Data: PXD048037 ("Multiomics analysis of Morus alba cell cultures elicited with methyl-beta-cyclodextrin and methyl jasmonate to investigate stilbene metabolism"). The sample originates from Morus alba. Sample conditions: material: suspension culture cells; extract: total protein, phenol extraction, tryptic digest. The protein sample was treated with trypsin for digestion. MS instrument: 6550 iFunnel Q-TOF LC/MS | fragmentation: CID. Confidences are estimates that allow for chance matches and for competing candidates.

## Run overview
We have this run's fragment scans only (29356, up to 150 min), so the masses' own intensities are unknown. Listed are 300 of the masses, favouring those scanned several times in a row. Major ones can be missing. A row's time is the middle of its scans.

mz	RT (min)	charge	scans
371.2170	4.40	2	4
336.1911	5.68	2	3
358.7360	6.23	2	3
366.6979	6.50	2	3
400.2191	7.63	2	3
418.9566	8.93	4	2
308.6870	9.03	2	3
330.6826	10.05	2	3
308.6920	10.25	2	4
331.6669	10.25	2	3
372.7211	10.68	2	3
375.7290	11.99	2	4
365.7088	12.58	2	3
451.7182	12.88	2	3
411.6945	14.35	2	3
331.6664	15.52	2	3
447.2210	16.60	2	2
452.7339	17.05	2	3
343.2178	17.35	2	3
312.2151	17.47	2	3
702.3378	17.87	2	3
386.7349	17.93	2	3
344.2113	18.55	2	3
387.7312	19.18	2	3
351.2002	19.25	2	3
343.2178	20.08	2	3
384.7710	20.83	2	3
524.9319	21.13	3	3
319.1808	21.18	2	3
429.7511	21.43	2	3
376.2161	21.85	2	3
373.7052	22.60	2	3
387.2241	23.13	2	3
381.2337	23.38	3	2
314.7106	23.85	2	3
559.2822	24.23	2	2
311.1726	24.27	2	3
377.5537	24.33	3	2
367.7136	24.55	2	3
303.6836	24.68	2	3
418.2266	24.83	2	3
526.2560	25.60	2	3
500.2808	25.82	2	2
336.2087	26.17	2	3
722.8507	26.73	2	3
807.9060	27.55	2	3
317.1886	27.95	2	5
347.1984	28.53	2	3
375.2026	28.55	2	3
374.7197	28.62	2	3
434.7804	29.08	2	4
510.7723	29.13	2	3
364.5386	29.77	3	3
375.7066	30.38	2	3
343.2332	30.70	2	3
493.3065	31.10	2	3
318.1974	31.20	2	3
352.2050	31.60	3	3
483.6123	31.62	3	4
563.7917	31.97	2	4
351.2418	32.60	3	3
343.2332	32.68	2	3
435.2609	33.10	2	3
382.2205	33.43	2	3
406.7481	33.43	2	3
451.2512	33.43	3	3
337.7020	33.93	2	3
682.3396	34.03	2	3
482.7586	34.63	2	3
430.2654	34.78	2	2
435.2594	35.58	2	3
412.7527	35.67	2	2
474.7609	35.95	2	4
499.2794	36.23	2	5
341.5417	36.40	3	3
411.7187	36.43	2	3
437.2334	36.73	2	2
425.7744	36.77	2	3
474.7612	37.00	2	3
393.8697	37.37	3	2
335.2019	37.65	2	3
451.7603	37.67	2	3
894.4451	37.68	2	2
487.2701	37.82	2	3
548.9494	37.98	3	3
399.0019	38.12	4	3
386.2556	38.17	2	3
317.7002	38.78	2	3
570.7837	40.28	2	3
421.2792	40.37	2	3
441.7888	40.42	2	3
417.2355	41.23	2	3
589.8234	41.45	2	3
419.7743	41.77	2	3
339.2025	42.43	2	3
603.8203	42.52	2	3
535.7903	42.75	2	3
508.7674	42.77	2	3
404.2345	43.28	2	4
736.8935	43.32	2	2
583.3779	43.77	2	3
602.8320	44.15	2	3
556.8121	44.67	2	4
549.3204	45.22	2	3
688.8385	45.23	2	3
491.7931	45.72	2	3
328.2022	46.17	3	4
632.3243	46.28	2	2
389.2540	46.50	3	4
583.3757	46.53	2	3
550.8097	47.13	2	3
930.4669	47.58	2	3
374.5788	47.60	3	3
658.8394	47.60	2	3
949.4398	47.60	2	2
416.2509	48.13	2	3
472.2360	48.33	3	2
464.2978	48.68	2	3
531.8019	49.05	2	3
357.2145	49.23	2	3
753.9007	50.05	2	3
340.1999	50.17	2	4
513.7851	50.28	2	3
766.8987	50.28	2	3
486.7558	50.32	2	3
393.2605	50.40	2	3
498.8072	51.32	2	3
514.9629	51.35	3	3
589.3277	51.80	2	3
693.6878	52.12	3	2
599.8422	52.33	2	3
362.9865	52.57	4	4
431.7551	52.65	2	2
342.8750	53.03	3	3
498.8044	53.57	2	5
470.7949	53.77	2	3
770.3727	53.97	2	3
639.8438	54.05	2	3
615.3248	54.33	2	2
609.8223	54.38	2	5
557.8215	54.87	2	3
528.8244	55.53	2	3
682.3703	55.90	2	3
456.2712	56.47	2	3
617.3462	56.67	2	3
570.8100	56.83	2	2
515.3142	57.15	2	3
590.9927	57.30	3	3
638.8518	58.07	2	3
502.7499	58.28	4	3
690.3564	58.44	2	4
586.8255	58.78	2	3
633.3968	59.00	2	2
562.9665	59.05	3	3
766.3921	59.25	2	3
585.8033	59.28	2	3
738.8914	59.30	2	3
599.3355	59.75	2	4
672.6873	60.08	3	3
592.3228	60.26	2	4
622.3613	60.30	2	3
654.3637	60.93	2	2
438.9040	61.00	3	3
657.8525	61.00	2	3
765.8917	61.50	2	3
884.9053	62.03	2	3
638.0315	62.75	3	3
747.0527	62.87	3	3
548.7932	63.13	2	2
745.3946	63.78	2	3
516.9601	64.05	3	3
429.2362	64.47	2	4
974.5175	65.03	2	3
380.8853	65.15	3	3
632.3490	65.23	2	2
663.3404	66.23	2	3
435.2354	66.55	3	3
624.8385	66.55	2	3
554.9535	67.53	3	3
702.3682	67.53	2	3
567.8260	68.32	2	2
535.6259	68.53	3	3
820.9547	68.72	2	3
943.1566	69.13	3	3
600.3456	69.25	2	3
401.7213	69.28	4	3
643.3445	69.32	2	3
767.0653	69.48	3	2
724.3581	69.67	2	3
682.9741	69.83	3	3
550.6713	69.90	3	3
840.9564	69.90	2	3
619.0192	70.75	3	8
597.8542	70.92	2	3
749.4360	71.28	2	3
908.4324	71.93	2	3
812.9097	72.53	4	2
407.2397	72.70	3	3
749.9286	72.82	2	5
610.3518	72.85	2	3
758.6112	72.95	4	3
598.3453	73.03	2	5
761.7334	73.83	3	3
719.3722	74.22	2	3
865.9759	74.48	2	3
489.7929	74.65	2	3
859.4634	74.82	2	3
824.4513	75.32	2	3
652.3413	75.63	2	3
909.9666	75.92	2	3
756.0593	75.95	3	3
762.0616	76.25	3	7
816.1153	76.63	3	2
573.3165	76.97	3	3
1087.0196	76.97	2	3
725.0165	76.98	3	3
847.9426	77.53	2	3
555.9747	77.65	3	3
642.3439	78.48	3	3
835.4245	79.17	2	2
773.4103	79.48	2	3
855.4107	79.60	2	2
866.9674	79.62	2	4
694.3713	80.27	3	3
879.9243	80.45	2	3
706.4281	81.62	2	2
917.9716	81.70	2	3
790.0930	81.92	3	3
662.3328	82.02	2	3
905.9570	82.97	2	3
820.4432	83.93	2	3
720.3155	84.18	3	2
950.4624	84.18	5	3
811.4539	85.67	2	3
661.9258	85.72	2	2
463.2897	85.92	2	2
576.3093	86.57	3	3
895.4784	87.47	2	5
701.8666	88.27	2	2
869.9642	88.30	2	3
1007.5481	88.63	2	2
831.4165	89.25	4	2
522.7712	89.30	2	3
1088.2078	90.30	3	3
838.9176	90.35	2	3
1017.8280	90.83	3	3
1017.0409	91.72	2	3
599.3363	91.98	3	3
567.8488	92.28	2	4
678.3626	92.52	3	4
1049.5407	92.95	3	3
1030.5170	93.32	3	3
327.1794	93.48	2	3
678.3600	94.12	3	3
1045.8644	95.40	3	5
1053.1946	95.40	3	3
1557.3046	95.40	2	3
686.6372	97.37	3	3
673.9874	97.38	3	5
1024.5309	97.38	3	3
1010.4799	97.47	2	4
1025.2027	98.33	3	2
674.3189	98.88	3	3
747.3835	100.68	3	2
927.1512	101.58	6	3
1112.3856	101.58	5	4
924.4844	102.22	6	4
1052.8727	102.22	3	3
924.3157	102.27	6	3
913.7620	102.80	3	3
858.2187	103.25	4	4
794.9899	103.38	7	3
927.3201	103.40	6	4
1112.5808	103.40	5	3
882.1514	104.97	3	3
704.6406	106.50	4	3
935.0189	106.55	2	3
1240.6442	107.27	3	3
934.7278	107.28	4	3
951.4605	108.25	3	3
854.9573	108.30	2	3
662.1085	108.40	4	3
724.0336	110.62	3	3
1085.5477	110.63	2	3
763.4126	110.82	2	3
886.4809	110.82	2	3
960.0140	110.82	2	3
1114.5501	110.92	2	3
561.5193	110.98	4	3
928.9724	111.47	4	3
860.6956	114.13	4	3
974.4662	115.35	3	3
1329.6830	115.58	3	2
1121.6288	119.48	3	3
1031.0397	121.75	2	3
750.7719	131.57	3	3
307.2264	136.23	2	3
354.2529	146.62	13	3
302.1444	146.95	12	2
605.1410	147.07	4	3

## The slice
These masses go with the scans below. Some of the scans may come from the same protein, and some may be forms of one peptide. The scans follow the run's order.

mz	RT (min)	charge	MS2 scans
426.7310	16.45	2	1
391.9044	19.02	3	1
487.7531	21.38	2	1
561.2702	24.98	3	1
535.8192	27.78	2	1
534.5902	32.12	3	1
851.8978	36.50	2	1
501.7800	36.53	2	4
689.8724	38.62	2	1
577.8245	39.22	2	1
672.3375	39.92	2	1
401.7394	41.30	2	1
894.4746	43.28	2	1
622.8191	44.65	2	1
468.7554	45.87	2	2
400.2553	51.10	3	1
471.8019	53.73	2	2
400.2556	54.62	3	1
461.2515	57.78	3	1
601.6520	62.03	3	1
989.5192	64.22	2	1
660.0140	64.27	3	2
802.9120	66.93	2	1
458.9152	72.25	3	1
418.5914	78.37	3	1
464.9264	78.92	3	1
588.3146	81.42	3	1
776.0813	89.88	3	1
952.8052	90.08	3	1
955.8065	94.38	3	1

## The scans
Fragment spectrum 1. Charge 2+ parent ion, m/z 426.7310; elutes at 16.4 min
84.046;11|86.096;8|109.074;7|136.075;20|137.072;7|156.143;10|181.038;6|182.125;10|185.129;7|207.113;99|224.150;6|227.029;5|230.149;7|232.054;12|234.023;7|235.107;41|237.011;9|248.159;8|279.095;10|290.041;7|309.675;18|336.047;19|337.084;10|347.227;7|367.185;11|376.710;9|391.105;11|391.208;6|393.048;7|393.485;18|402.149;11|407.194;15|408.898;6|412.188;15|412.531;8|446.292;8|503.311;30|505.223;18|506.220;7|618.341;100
Proposed sequence: AYDGVVTK (prob. 0.90)
Assignments: 136.08: Imm-Y | 207.11: a2+ | 230.15: y2-H2O+ | 235.11: b2+ | 248.16: y2+ | 279.10: internal YD | 309.68: y6++ | 347.23: y3+ | 391.21: y7++ | 446.29: y4+ | 503.31: y5+ | 506.22: b5+ | 618.34: y6+

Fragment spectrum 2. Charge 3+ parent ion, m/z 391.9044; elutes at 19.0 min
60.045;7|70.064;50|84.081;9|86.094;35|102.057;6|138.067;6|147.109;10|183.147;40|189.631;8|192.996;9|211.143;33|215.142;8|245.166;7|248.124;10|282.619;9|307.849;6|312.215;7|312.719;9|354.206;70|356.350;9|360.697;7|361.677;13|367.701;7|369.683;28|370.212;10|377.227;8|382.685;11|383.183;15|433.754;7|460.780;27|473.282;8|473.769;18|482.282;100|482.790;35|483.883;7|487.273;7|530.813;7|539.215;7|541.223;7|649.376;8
Proposed sequence: none found

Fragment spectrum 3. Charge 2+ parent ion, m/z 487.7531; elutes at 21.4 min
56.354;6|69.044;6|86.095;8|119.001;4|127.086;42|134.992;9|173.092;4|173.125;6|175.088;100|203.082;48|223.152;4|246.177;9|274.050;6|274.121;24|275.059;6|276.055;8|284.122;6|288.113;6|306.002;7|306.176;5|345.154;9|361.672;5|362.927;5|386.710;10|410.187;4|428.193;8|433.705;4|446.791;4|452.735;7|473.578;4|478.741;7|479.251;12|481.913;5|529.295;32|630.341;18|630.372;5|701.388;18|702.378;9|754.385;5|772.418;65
Proposed sequence: AMAATPADVK (prob. 0.99)
Assignments: 173.09: internal AT | 175.09: a2+ | 203.08: b2+ | 246.18: y2+ | 274.12: b3+ | 284.12: internal PAD | 345.15: b4+ | 386.71: y8++ | 428.19: b5-H2O+ | 478.74: precursor-H2O++ | 529.30: y5+ | 630.34: y6+ | 701.39: y7+ | 772.42: y8+

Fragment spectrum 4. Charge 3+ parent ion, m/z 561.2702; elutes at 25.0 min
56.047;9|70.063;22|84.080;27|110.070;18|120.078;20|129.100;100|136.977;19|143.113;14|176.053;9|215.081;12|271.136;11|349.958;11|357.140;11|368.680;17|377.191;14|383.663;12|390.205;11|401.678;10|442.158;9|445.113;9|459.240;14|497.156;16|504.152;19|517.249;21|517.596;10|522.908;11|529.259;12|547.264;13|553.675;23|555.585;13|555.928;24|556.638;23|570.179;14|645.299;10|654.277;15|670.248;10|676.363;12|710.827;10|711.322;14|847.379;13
Proposed sequence: KLESSAHYNADFGKD (prob. 0.60)
Assignments: 84.08: Imm-K-NH3 | 110.07: Imm-H | 120.08: Imm-F | 368.68: b7-NH3++ | 377.19: b7++ | 555.59: precursor-NH3+++ | 710.83: b13++

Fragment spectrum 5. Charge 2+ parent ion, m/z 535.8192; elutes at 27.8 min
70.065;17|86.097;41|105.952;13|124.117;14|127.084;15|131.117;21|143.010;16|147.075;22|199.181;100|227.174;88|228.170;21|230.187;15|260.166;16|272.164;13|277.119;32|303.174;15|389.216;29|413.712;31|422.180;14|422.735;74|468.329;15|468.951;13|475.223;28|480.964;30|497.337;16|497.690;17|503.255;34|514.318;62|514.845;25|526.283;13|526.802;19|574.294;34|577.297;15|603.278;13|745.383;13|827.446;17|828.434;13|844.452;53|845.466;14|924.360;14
Proposed sequence: LIVK(carb)ASSGPR (prob. 0.40)
Assignments: 70.07: Imm-P | 86.10: Imm-L/I | 199.18: a2+ | 227.17: b2+ | 422.74: y8++ | 497.34: b4+ | 503.26: y5+ | 526.80: precursor-H2O++ | 574.29: y6+ | 745.38: y7+ | 827.45: y8-NH3+ | 844.45: y8+

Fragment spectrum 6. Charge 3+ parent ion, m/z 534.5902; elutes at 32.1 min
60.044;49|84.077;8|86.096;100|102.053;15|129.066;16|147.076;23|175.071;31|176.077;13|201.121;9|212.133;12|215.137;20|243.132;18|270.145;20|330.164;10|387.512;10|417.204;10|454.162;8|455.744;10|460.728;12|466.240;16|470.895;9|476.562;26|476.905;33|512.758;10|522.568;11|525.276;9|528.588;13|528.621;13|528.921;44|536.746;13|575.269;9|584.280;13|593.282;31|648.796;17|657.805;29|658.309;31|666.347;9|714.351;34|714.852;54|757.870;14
Proposed sequence: SSIELSTSDYDKEK (prob. 0.90)
Assignments: 60.04: a1+ | 86.10: Imm-L/I | 147.08: a2+ | 175.07: b2+ | 270.15: b3-H2O+ | 417.20: b4+ | 528.59: precursor-H2O+++ | 528.92: precursor-NH3+++ | 536.75: y9++ | 584.28: y10-H2O++ | 593.28: y10++ | 648.80: y11-H2O++ | 657.81: y11++ | 658.31: y11++ isotope | 714.35: y12++ | 714.85: y12++ isotope | 757.87: y13++

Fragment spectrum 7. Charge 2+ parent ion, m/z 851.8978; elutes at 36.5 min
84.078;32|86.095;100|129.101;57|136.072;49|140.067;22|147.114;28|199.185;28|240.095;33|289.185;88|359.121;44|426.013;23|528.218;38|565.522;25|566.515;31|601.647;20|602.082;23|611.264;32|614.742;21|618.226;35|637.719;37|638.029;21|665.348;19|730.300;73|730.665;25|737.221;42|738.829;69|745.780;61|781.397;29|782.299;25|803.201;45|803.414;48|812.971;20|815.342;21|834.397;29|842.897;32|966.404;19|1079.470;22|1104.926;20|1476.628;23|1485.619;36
Proposed sequence: unidentified

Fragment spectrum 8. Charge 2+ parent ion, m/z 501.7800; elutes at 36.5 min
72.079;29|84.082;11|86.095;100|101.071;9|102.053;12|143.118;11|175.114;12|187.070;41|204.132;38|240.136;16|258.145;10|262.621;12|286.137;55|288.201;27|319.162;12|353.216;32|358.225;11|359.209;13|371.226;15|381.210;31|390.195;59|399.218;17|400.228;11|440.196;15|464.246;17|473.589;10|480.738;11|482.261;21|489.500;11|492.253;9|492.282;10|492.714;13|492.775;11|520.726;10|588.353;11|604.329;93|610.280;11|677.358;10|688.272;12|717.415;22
Proposed sequence: EGVITIADGK (prob. 0.99)
Assignments: 72.08: Imm-V | 84.08: Imm-K-NH3 | 86.10: Imm-L/I | 102.05: a1+ | 187.07: b2+ | 204.13: y2+ | 258.15: a3+ | 286.14: b3+ | 319.16: y3+ | 359.21: y7++ | 371.23: a4+ | 381.21: b4-H2O+ | 390.20: y4+ | 399.22: b4+ | 400.23: y8-NH3++ | 482.26: b5-H2O+ | 492.78: precursor-H2O++ | 604.33: y6+ | 717.42: y7+

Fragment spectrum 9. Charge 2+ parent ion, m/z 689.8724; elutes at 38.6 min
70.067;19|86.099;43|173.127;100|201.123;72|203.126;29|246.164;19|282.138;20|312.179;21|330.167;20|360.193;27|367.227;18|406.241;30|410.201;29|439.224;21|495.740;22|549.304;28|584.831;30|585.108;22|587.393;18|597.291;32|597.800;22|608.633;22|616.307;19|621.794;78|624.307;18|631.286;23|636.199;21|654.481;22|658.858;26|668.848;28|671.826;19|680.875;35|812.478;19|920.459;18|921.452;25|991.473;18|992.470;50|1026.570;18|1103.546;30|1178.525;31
Proposed sequence: (pyro)-QVAAGGTHSVVLTR (prob. 0.90)
Assignments: 86.10: Imm-L/I | 406.24: y7++ | 410.20: b5+ | 549.30: y11++ | 584.83: y12++ | 587.39: y5+ | 680.88: precursor-H2O++ | 1026.57: y10+

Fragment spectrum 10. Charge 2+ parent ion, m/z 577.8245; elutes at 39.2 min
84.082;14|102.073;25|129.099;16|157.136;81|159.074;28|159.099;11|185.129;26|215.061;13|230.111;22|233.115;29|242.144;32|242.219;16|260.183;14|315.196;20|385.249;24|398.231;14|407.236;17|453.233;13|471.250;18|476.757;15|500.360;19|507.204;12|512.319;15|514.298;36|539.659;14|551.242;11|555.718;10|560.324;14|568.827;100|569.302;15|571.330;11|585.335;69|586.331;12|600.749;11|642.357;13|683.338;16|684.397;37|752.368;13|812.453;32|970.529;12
Proposed sequence: ALGTQVAEPLR (prob. 0.90)
Assignments: 157.14: a2+ | 159.07: internal GT | 185.13: b2+ | 230.11: internal TQ | 242.14: b3+ | 385.25: y3+ | 471.25: b5+ | 476.76: y9-H2O++ | 514.30: y4+ | 568.83: precursor-H2O++ | 569.30: precursor-NH3++ | 585.34: y5+ | 684.40: y6+ | 812.45: y7+ | 970.53: y9+

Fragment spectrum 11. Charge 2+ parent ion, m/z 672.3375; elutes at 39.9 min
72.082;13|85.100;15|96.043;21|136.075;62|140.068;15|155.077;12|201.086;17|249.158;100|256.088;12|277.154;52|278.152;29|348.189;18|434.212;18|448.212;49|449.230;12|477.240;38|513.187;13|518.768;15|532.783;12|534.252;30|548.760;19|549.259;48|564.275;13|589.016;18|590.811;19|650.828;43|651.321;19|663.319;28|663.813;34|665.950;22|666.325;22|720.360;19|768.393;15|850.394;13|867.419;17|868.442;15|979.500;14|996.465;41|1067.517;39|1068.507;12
Proposed sequence: YLAEFK(carb)TGSER (prob. 0.90)
Assignments: 136.08: Imm-Y | 201.09: internal AE | 249.16: a2+ | 277.15: b2+ | 348.19: b3+ | 434.21: y7++ | 448.21: y4+ | 477.24: b4+ | 534.25: y9++ | 549.26: y5+ | 590.81: y10++ | 663.32: precursor-H2O++ | 663.81: precursor-NH3++ | 720.36: y6+ | 850.39: y7-NH3+ | 867.42: y7+ | 996.47: y8+ | 1067.52: y9+

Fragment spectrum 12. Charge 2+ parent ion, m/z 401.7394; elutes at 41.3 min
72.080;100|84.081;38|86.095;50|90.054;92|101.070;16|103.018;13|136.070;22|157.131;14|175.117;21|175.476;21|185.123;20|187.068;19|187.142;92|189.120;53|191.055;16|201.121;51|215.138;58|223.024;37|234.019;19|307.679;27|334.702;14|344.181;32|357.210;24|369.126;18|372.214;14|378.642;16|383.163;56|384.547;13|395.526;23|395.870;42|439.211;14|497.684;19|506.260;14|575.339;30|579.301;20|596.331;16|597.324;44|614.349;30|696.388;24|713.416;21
Proposed sequence: TIEVK(carb)VA (prob. 0.85)
Assignments: 72.08: Imm-V | 86.10: Imm-L/I | 90.05: y1+ | 187.14: a2+ | 189.12: y2+ | 215.14: b2+ | 307.68: b5++ | 344.18: b3+ | 357.21: b6++ | 596.33: b5-H2O+ | 597.32: b5-NH3+ | 614.35: b5+ | 696.39: b6-NH3+ | 713.42: b6+

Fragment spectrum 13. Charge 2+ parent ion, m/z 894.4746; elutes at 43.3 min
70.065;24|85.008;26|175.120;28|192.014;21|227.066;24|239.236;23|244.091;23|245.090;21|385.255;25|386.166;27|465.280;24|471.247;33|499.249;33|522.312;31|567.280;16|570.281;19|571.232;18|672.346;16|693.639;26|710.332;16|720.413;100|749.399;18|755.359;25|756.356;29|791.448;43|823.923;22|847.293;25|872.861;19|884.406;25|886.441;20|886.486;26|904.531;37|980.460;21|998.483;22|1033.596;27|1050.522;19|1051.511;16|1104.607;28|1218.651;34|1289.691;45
Proposed sequence: AAQDIANAELAPTHPIR (prob. 0.99)
Assignments: 70.07: Imm-P | 175.12: y1+ | 244.09: internal QD | 385.26: y3+ | 386.17: b4+ | 499.25: b5+ | 522.31: y4+ | 570.28: b6+ | 720.41: y6+ | 755.36: b8+ | 791.45: y7+ | 884.41: b9+ | 904.53: y8+ | 980.46: b10-NH3+ | 1050.52: b11-H2O+ | 1051.51: b11-NH3+ | 1104.61: y10+ | 1218.65: y11+ | 1289.69: y12+

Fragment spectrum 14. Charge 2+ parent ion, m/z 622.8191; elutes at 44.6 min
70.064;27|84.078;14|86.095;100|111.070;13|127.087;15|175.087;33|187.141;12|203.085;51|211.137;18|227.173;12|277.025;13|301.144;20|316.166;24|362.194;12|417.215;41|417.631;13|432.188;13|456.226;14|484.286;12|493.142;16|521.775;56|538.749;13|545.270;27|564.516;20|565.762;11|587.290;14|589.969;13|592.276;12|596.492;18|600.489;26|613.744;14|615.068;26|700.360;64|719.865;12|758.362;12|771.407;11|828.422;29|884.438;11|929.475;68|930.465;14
Proposed sequence: AM(ox)VVGAPLEDAR (prob. 0.90)
Assignments: 70.06: Imm-P | 86.10: Imm-L/I | 417.22: b4+ | 456.23: b5-H2O+ | 545.27: b6+ | 587.29: y11++ | 700.36: y6+ | 771.41: y7+ | 828.42: y8+ | 884.44: b9+

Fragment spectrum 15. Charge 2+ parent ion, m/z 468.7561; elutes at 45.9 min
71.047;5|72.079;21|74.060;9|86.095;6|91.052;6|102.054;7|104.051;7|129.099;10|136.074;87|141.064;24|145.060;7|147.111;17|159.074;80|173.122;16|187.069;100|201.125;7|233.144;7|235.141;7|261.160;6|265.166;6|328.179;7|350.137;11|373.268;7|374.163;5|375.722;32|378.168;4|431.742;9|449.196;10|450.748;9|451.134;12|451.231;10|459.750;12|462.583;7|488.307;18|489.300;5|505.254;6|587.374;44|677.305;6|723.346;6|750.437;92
Proposed sequence: GEYVDLIK (prob. 0.95)
Assignments: 72.08: Imm-V | 86.10: Imm-L/I | 102.05: Imm-E | 136.07: Imm-Y | 147.11: y1+ | 159.07: a2+ | 187.07: b2+ | 350.14: b3+ | 375.72: y6++ | 378.17: internal YVD | 449.20: b4+ | 459.75: precursor-H2O++ | 488.31: y4+ | 587.37: y5+ | 677.31: b6+ | 750.44: y6+

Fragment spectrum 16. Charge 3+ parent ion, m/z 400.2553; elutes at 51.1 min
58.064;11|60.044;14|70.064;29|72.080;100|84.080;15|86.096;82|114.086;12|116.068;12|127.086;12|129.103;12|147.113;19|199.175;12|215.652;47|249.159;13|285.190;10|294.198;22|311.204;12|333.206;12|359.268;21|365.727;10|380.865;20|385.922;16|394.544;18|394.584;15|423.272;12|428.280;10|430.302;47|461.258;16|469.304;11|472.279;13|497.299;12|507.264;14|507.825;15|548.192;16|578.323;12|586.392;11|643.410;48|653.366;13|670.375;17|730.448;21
Proposed sequence: IAK(carb)LSGGVAVIK (prob. 0.45); else LAK(carb)LSGGVAVLK (prob. 0.45)
Mass alone cannot separate the I and L versions.
Assignments (top candidate): 60.04: Imm-S | 72.08: Imm-V | 84.08: Imm-K-NH3 | 86.10: Imm-L/I | 129.10: y1-H2O+ | 147.11: y1+ | 215.65: y4++ | 285.19: y6-NH3++ | 359.27: y3+ | 365.73: y8++ | 394.58: precursor-NH3+++ | 430.30: y4+ | 469.30: b4+ | 507.83: y10++ | 586.39: y6+ | 643.41: y7+ | 653.37: b7-NH3+ | 670.38: b7+ | 730.45: y8+

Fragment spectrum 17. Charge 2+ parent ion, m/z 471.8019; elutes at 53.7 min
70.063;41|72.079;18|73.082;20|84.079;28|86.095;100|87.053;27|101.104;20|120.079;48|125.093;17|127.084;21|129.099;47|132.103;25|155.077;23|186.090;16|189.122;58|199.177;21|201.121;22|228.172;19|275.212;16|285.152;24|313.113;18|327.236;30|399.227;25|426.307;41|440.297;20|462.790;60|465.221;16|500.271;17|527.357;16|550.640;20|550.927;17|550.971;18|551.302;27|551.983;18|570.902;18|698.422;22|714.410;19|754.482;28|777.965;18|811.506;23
Proposed sequence: KVVVTLNGI (prob. 0.99)
Assignments: 72.08: Imm-V | 86.10: Imm-L/I | 132.10: y1+ | 189.12: y2+ | 228.17: b2+ | 327.24: b3+ | 399.23: y4-NH3+ | 426.31: b4+ | 462.79: precursor-H2O++ | 500.27: y5-NH3+ | 527.36: b5+ | 754.48: b7+ | 811.51: b8+

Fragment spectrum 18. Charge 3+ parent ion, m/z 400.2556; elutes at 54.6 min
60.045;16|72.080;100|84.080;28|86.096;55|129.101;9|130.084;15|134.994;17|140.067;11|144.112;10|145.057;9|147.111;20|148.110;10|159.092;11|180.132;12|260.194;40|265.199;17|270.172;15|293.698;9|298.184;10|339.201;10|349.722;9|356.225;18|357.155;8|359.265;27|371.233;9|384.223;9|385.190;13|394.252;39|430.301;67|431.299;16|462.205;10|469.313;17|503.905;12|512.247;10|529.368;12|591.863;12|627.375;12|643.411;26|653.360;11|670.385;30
Proposed sequence: (carb)-IAKLSGGVAVIK (prob. 0.30); else (carb)-LAKLSGGVAVLK (prob. 0.30); else IAK(carb)LSGGVAVIK (prob. 0.25)
Assignments (top candidate): 60.05: Imm-S | 72.08: Imm-V | 84.08: Imm-K-NH3 | 86.10: Imm-L/I | 129.10: a1+ | 147.11: y1+ | 260.19: y2+ | 293.70: y6++ | 298.18: b6-H2O++ | 339.20: b3-NH3+ | 356.23: b3+ | 359.27: y3+ | 394.25: precursor-H2O+++ | 430.30: y4+ | 469.31: b4+ | 529.37: y5+ | 643.41: y7+ | 653.36: b7-NH3+ | 670.39: b7+

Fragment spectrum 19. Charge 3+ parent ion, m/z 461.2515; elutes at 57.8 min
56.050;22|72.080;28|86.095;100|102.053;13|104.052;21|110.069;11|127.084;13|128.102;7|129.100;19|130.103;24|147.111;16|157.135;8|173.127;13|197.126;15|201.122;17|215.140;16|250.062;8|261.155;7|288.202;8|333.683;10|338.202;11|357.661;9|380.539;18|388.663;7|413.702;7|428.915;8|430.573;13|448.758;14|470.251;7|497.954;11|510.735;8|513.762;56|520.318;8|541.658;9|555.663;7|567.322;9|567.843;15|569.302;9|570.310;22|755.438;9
Proposed sequence: ELLSLLEHDNAK (prob. 0.90)
Assignments: 86.10: Imm-L/I | 102.05: a1+ | 110.07: Imm-H | 129.10: y1-H2O+ | 147.11: y1+ | 201.12: y2-NH3+ | 215.14: a2+ | 338.20: b3-H2O+ | 380.54: y10+++ | 413.70: y7++ | 470.25: y8++ | 513.76: y9++ | 570.31: y10++

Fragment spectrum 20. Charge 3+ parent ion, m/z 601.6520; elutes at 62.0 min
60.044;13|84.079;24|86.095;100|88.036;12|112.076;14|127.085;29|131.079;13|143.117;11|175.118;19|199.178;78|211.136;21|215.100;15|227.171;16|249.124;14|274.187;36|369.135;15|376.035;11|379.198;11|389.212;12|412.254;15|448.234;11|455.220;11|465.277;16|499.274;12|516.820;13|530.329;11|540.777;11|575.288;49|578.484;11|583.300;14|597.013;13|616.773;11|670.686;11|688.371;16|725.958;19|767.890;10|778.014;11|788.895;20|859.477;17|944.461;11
Proposed sequence: LITGSADQSAK(carb)LWDVR (prob. 0.40)
Assignments: 60.04: Imm-S | 86.10: Imm-L/I | 175.12: y1+ | 199.18: a2+ | 215.10: internal DV | 227.17: b2+ | 274.19: y2+ | 389.21: y3+ | 575.29: y4+ | 688.37: y5+ | 788.90: y14++ | 859.48: y6+ | 944.46: b10+

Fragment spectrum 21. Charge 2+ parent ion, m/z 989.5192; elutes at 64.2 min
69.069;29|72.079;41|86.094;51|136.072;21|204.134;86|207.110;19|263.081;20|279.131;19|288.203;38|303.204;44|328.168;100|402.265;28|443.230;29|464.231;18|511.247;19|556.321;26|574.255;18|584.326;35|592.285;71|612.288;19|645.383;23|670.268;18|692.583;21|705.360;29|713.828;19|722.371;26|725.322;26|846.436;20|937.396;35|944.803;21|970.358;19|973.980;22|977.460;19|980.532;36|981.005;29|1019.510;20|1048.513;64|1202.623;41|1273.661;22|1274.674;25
Proposed sequence: MPVYTIASNAGVEGSVVVGK (prob. 0.99)
Assignments: 72.08: Imm-V | 86.09: Imm-L/I | 204.13: y2+ | 303.20: y3+ | 328.17: b3+ | 402.27: y4+ | 592.29: b5+ | 645.38: y7+ | 705.36: b6+ | 977.46: b9+ | 980.53: precursor-H2O++ | 981.01: precursor-NH3++ | 1048.51: b10+ | 1202.62: y13+ | 1273.66: y14+ | 1274.67: y14+ isotope

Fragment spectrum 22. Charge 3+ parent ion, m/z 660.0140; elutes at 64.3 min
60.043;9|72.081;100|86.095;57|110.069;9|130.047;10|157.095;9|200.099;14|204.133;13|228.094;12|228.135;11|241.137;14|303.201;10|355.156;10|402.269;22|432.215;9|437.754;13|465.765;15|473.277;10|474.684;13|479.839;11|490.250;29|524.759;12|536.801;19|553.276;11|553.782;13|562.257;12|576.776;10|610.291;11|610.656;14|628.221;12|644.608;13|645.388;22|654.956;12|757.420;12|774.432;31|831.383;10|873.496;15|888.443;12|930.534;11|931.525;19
The same neutral mass as scan 21, in a different charge state and at about the same time. Recurring here: scan 21's y2+, y3+, y4+ and y7+.
Proposed sequence: MPVYTIASNAGVEGSVVVGK (prob. 0.90)
Assignments: 60.04: Imm-S | 72.08: Imm-V | 86.10: Imm-L/I | 157.10: internal GV | 204.13: y2+ | 228.14: internal AGV | 303.20: y3+ | 402.27: y4+ | 465.77: y10++ | 645.39: y7+ | 774.43: y8+ | 873.50: y9+

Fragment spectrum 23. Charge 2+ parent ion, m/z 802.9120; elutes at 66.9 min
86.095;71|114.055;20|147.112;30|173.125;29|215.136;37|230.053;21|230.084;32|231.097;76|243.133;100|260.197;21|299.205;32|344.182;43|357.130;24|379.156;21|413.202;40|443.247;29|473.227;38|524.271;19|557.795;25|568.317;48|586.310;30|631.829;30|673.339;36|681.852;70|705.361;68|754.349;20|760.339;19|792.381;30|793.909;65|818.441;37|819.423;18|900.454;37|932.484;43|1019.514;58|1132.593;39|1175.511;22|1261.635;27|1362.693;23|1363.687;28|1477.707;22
Proposed sequence: IETELSNIC(cam)DGILK (prob. 0.99)
Assignments: 86.10: Imm-L/I | 147.11: y1+ | 215.14: a2+ | 231.10: internal ET | 243.13: b2+ | 260.20: y2+ | 344.18: b3+ | 473.23: b4+ | 557.80: y10-H2O++ | 586.31: b5+ | 673.34: b6+ | 681.85: y12++ | 705.36: y6+ | 793.91: precursor-H2O++ | 818.44: y7+ | 900.45: b8+ | 932.48: y8+ | 1019.51: y9+ | 1132.59: y10+ | 1175.51: b10+ | 1261.64: y11+ | 1362.69: y12+ | 1363.69: y12+ isotope

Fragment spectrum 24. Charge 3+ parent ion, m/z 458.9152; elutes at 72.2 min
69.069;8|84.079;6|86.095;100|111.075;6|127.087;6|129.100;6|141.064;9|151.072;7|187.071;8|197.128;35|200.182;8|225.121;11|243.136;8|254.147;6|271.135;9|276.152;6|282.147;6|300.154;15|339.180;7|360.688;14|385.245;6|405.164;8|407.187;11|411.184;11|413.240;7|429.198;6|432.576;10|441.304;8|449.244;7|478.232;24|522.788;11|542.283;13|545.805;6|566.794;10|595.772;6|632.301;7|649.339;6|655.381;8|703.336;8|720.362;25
Proposed sequence: EIGELIAK(carb)AMEK (prob. 0.90)
Assignments: 84.08: Imm-K-NH3 | 86.10: Imm-L/I | 129.10: y1-H2O+ | 187.07: internal GE | 225.12: b2-H2O+ | 243.14: b2+ | 276.15: y2+ | 282.15: b3-H2O+ | 300.15: b3+ | 360.69: y6++ | 411.18: b4-H2O+ | 413.24: internal IGEL | 429.20: b4+ | 478.23: y4+ | 542.28: b5+ | 566.79: y10++ | 632.30: y5-NH3+ | 649.34: y5+ | 703.34: y6-NH3+ | 720.36: y6+

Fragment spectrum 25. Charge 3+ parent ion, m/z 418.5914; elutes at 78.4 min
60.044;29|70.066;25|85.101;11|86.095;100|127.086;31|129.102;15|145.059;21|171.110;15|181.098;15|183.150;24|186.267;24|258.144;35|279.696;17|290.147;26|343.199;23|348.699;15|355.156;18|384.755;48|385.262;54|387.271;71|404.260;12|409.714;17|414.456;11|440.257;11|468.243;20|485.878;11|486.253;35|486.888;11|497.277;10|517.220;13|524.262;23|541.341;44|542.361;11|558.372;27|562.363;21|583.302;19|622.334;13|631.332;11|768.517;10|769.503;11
Proposed sequence: SGIIDPLK(carb)VIR (prob. 0.90)
Assignments: 60.04: a1+ | 70.07: Imm-P | 86.10: Imm-L/I | 145.06: b2+ | 171.11: internal GI | 258.14: b3+ | 384.76: y6++ | 387.27: y3+ | 468.24: b5-H2O+ | 486.25: b5+ | 541.34: y4-NH3+ | 558.37: y4+ | 583.30: b6+ | 768.52: y6+

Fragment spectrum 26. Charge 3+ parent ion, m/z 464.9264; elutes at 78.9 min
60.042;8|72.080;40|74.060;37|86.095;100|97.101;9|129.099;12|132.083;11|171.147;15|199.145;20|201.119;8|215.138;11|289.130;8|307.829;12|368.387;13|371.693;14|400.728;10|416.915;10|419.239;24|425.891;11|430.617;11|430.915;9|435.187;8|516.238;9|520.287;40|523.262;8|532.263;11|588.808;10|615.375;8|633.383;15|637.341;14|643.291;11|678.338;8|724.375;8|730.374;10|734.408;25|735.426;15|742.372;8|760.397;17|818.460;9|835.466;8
Proposed sequence: VVLDMTTLTIMR (prob. 0.99)
Assignments: 72.08: Imm-V | 74.06: Imm-T | 86.10: Imm-L/I | 171.15: a2+ | 199.15: b2+ | 215.14: internal TL | 289.13: y2-NH3+ | 419.24: y3+ | 520.29: y4+ | 532.26: y9-H2O++ | 588.81: y10-H2O++ | 615.38: y5-H2O+ | 633.38: y5+ | 734.41: y6+ | 742.37: b7-H2O+ | 760.40: b7+ | 818.46: y7-NH3+ | 835.47: y7+

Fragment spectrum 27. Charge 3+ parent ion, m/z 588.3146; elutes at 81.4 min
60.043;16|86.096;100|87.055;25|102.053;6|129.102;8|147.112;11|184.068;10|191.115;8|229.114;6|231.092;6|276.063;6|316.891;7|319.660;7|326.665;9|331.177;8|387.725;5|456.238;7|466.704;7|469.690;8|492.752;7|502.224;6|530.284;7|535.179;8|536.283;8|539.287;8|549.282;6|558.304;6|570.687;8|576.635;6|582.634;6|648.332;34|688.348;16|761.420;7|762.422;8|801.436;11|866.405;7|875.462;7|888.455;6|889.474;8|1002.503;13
Proposed sequence: SKIETELSNICDGILK (prob. 0.90)
Assignments: 86.10: Imm-L/I | 87.06: Imm-N | 129.10: y1-H2O+ | 147.11: y1+ | 276.06: internal CDG | 492.75: b9-H2O++ | 558.30: b10++ | 582.63: precursor-NH3+++ | 648.33: y6+ | 688.35: b6+ | 761.42: y7+ | 801.44: b7+ | 875.46: y8+ | 888.46: b8+ | 1002.50: b9+

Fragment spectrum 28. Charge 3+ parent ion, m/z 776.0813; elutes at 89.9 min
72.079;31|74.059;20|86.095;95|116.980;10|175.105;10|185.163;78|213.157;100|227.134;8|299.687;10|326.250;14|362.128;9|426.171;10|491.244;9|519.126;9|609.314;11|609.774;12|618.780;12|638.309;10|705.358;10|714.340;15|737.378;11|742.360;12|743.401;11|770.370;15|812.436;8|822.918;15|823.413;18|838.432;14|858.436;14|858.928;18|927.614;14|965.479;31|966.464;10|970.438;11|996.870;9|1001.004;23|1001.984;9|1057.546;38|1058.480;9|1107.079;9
Proposed sequence: none found

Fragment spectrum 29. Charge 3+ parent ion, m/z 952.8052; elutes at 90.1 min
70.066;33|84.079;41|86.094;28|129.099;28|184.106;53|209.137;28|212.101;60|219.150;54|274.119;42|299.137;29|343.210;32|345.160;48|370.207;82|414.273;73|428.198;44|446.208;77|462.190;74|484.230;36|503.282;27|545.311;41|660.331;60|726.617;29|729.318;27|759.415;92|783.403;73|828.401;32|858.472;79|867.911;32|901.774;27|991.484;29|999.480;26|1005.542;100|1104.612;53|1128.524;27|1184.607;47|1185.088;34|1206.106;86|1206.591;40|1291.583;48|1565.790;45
Proposed sequence: AMAATPADVK(carb)EFP(ox)NSYVFVVDMPGLK (prob. 0.30); else AMAATP(ox)ADVK(carb)EFPNSYVFVVDMPGLK (prob. 0.10)
These differ only in where the modification sits.
Assignments (top candidate): 70.07: Imm-P | 84.08: Imm-K-NH3 | 86.09: Imm-L/I | 274.12: b3+ | 345.16: b4+ | 414.27: y4+ | 428.20: b5-H2O+ | 446.21: b5+ | 503.28: y9++ | 545.31: y5+ | 660.33: y6+ | 729.32: b8+ | 759.42: y7+ | 828.40: b9+ | 858.47: y8+ | 999.48: b10+ | 1005.54: y9+ | 1104.61: y10+ | 1128.52: b11+ | 1206.11: y21++

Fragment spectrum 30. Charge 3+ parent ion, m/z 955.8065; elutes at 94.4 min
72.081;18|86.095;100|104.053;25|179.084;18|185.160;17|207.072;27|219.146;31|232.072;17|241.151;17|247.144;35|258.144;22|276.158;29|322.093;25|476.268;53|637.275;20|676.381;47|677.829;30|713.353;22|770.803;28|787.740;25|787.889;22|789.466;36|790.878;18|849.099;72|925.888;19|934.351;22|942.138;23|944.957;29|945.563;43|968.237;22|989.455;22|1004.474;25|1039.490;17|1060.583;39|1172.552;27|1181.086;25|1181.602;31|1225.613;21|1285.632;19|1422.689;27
Proposed sequence: FVLPENANTDAISAMCQDGVLTVTVEK (prob. 0.90)
Assignments: 72.08: Imm-V | 86.10: Imm-L/I | 104.05: Imm-M | 219.15: a2+ | 232.07: internal CQ | 247.14: b2+ | 258.14: y2-H2O+ | 276.16: y2+ | 476.27: y4+ | 676.38: y6+ | 789.47: y7+ | 790.88: y15++ | 945.56: y9+ | 1039.49: y20-NH3++ | 1060.58: y10+ | 1172.55: b11+ | 1285.63: b12+ | 1422.69: y13+

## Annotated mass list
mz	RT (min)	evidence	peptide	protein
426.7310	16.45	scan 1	AYDGVVTK	Aminomethyltransferase (W9RJW9)
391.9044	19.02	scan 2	unassigned	-
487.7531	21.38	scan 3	AMAATPADVK	SHSP domain-containing protein (W9QZZ7)
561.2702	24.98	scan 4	KLESSAHYNADFGKD (uncertain)	26S protease regulatory subunit S10B-B-like protein (W9S5D2), if the peptide is right
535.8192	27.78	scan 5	LIVK(carb)ASSGPR (only a guess)	26S protease regulatory subunit S10B-B-like protein (W9S5D2), if the peptide is right
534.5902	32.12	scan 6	SSIELSTSDYDKEK	Chaperonin CPN60-2 (W9SB24)
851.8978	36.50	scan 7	unassigned	-
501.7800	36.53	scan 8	EGVITIADGK	Chaperonin CPN60-2 (W9SB24)
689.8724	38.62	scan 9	(pyro)-QVAAGGTHSVVLTR	14-3-3 protein 4 (W9RXJ7)
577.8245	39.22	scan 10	ALGTQVAEPLR	SH3 domain-containing protein (W9SFI3)
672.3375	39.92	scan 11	YLAEFK(carb)TGSER	14-3-3 protein 4 (W9RXJ7)
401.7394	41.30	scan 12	TIEVK(carb)VA	a variant or close relative of SHSP domain-containing protein (W9QZZ7)
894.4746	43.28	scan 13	AAQDIANAELAPTHPIR	a variant or close relative of 14-3-3 protein 4 (W9RXJ7)
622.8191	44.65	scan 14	AM(ox)VVGAPLEDAR	SH3 domain-containing protein (W9SFI3)
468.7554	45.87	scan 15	GEYVDLIK	Chaperonin CPN60-2 (W9SB24)
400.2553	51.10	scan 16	IAK(carb)LSGGVAVIK (I or L uncertain)	Chaperonin CPN60-2 (W9SB24)
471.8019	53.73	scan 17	KVVVTLNGI	Uncharacterized protein (W9R6X4)
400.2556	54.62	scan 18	(carb)-IAKLSGGVAVIK (site uncertain)	Chaperonin CPN60-2 (W9SB24)
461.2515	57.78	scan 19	ELLSLLEHDNAK	Cell division cycle 5-like protein (W9RI03)
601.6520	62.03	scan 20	LITGSADQSAK(carb)LWDVR (only a guess)	Eukaryotic translation initiation factor 3 subunit I (W9SJS4), if the peptide is right
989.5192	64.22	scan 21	MPVYTIASNAGVEGSVVVGK	Chaperonin CPN60-2 (W9SB24)
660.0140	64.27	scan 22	MPVYTIASNAGVEGSVVVGK	Chaperonin CPN60-2 (W9SB24)
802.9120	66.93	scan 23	IETELSNIC(cam)DGILK	a variant or close relative of 14-3-3 protein 4 (W9RXJ7)
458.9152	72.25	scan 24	EIGELIAK(carb)AMEK	Chaperonin CPN60-2 (W9SB24)
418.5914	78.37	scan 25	SGIIDPLK(carb)VIR	Chaperonin CPN60-2 (W9SB24)
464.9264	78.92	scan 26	VVLDMTTLTIMR	26S protease regulatory subunit S10B-B-like protein (W9S5D2)
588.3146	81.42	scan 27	SKIETELSNICDGILK	a variant or close relative of 14-3-3 protein 4 (W9RXJ7)
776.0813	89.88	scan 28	unassigned	-
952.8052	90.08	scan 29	AMAATPADVK(carb)EFP(ox)NSYVFVVDMPGLK (only a guess)	SHSP domain-containing protein (W9QZZ7), if the peptide is right
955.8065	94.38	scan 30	FVLPENANTDAISAMCQDGVLTVTVEK	SHSP domain-containing protein (W9QZZ7)

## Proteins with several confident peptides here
- Scans 3, 12 and 30: 3 peptides of SHSP domain-containing protein (L484_003777, W9QZZ7, Morus notabilis) or of its close relatives. Scan 29 may belong here too.
- Scans 6, 8, 15, 16, 18, 21, 22, 24 and 25: 7 peptides of Chaperonin CPN60-2 (L484_015157, W9SB24, Morus notabilis). These scans cover residues 188-199, 203-212, 382-395, 400-411, 480-499 and 515-533 of its 574 residues.
- Scans 9, 11, 13, 23 and 27: 5 peptides of 14-3-3 protein 4 (L484_008661, W9RXJ7, Morus notabilis) or of its close relatives.
- Scans 10 and 14: 2 peptides of SH3 domain-containing protein (L484_019422, W9SFI3, Morus notabilis). These scans cover residues 119-141 of its 349 residues.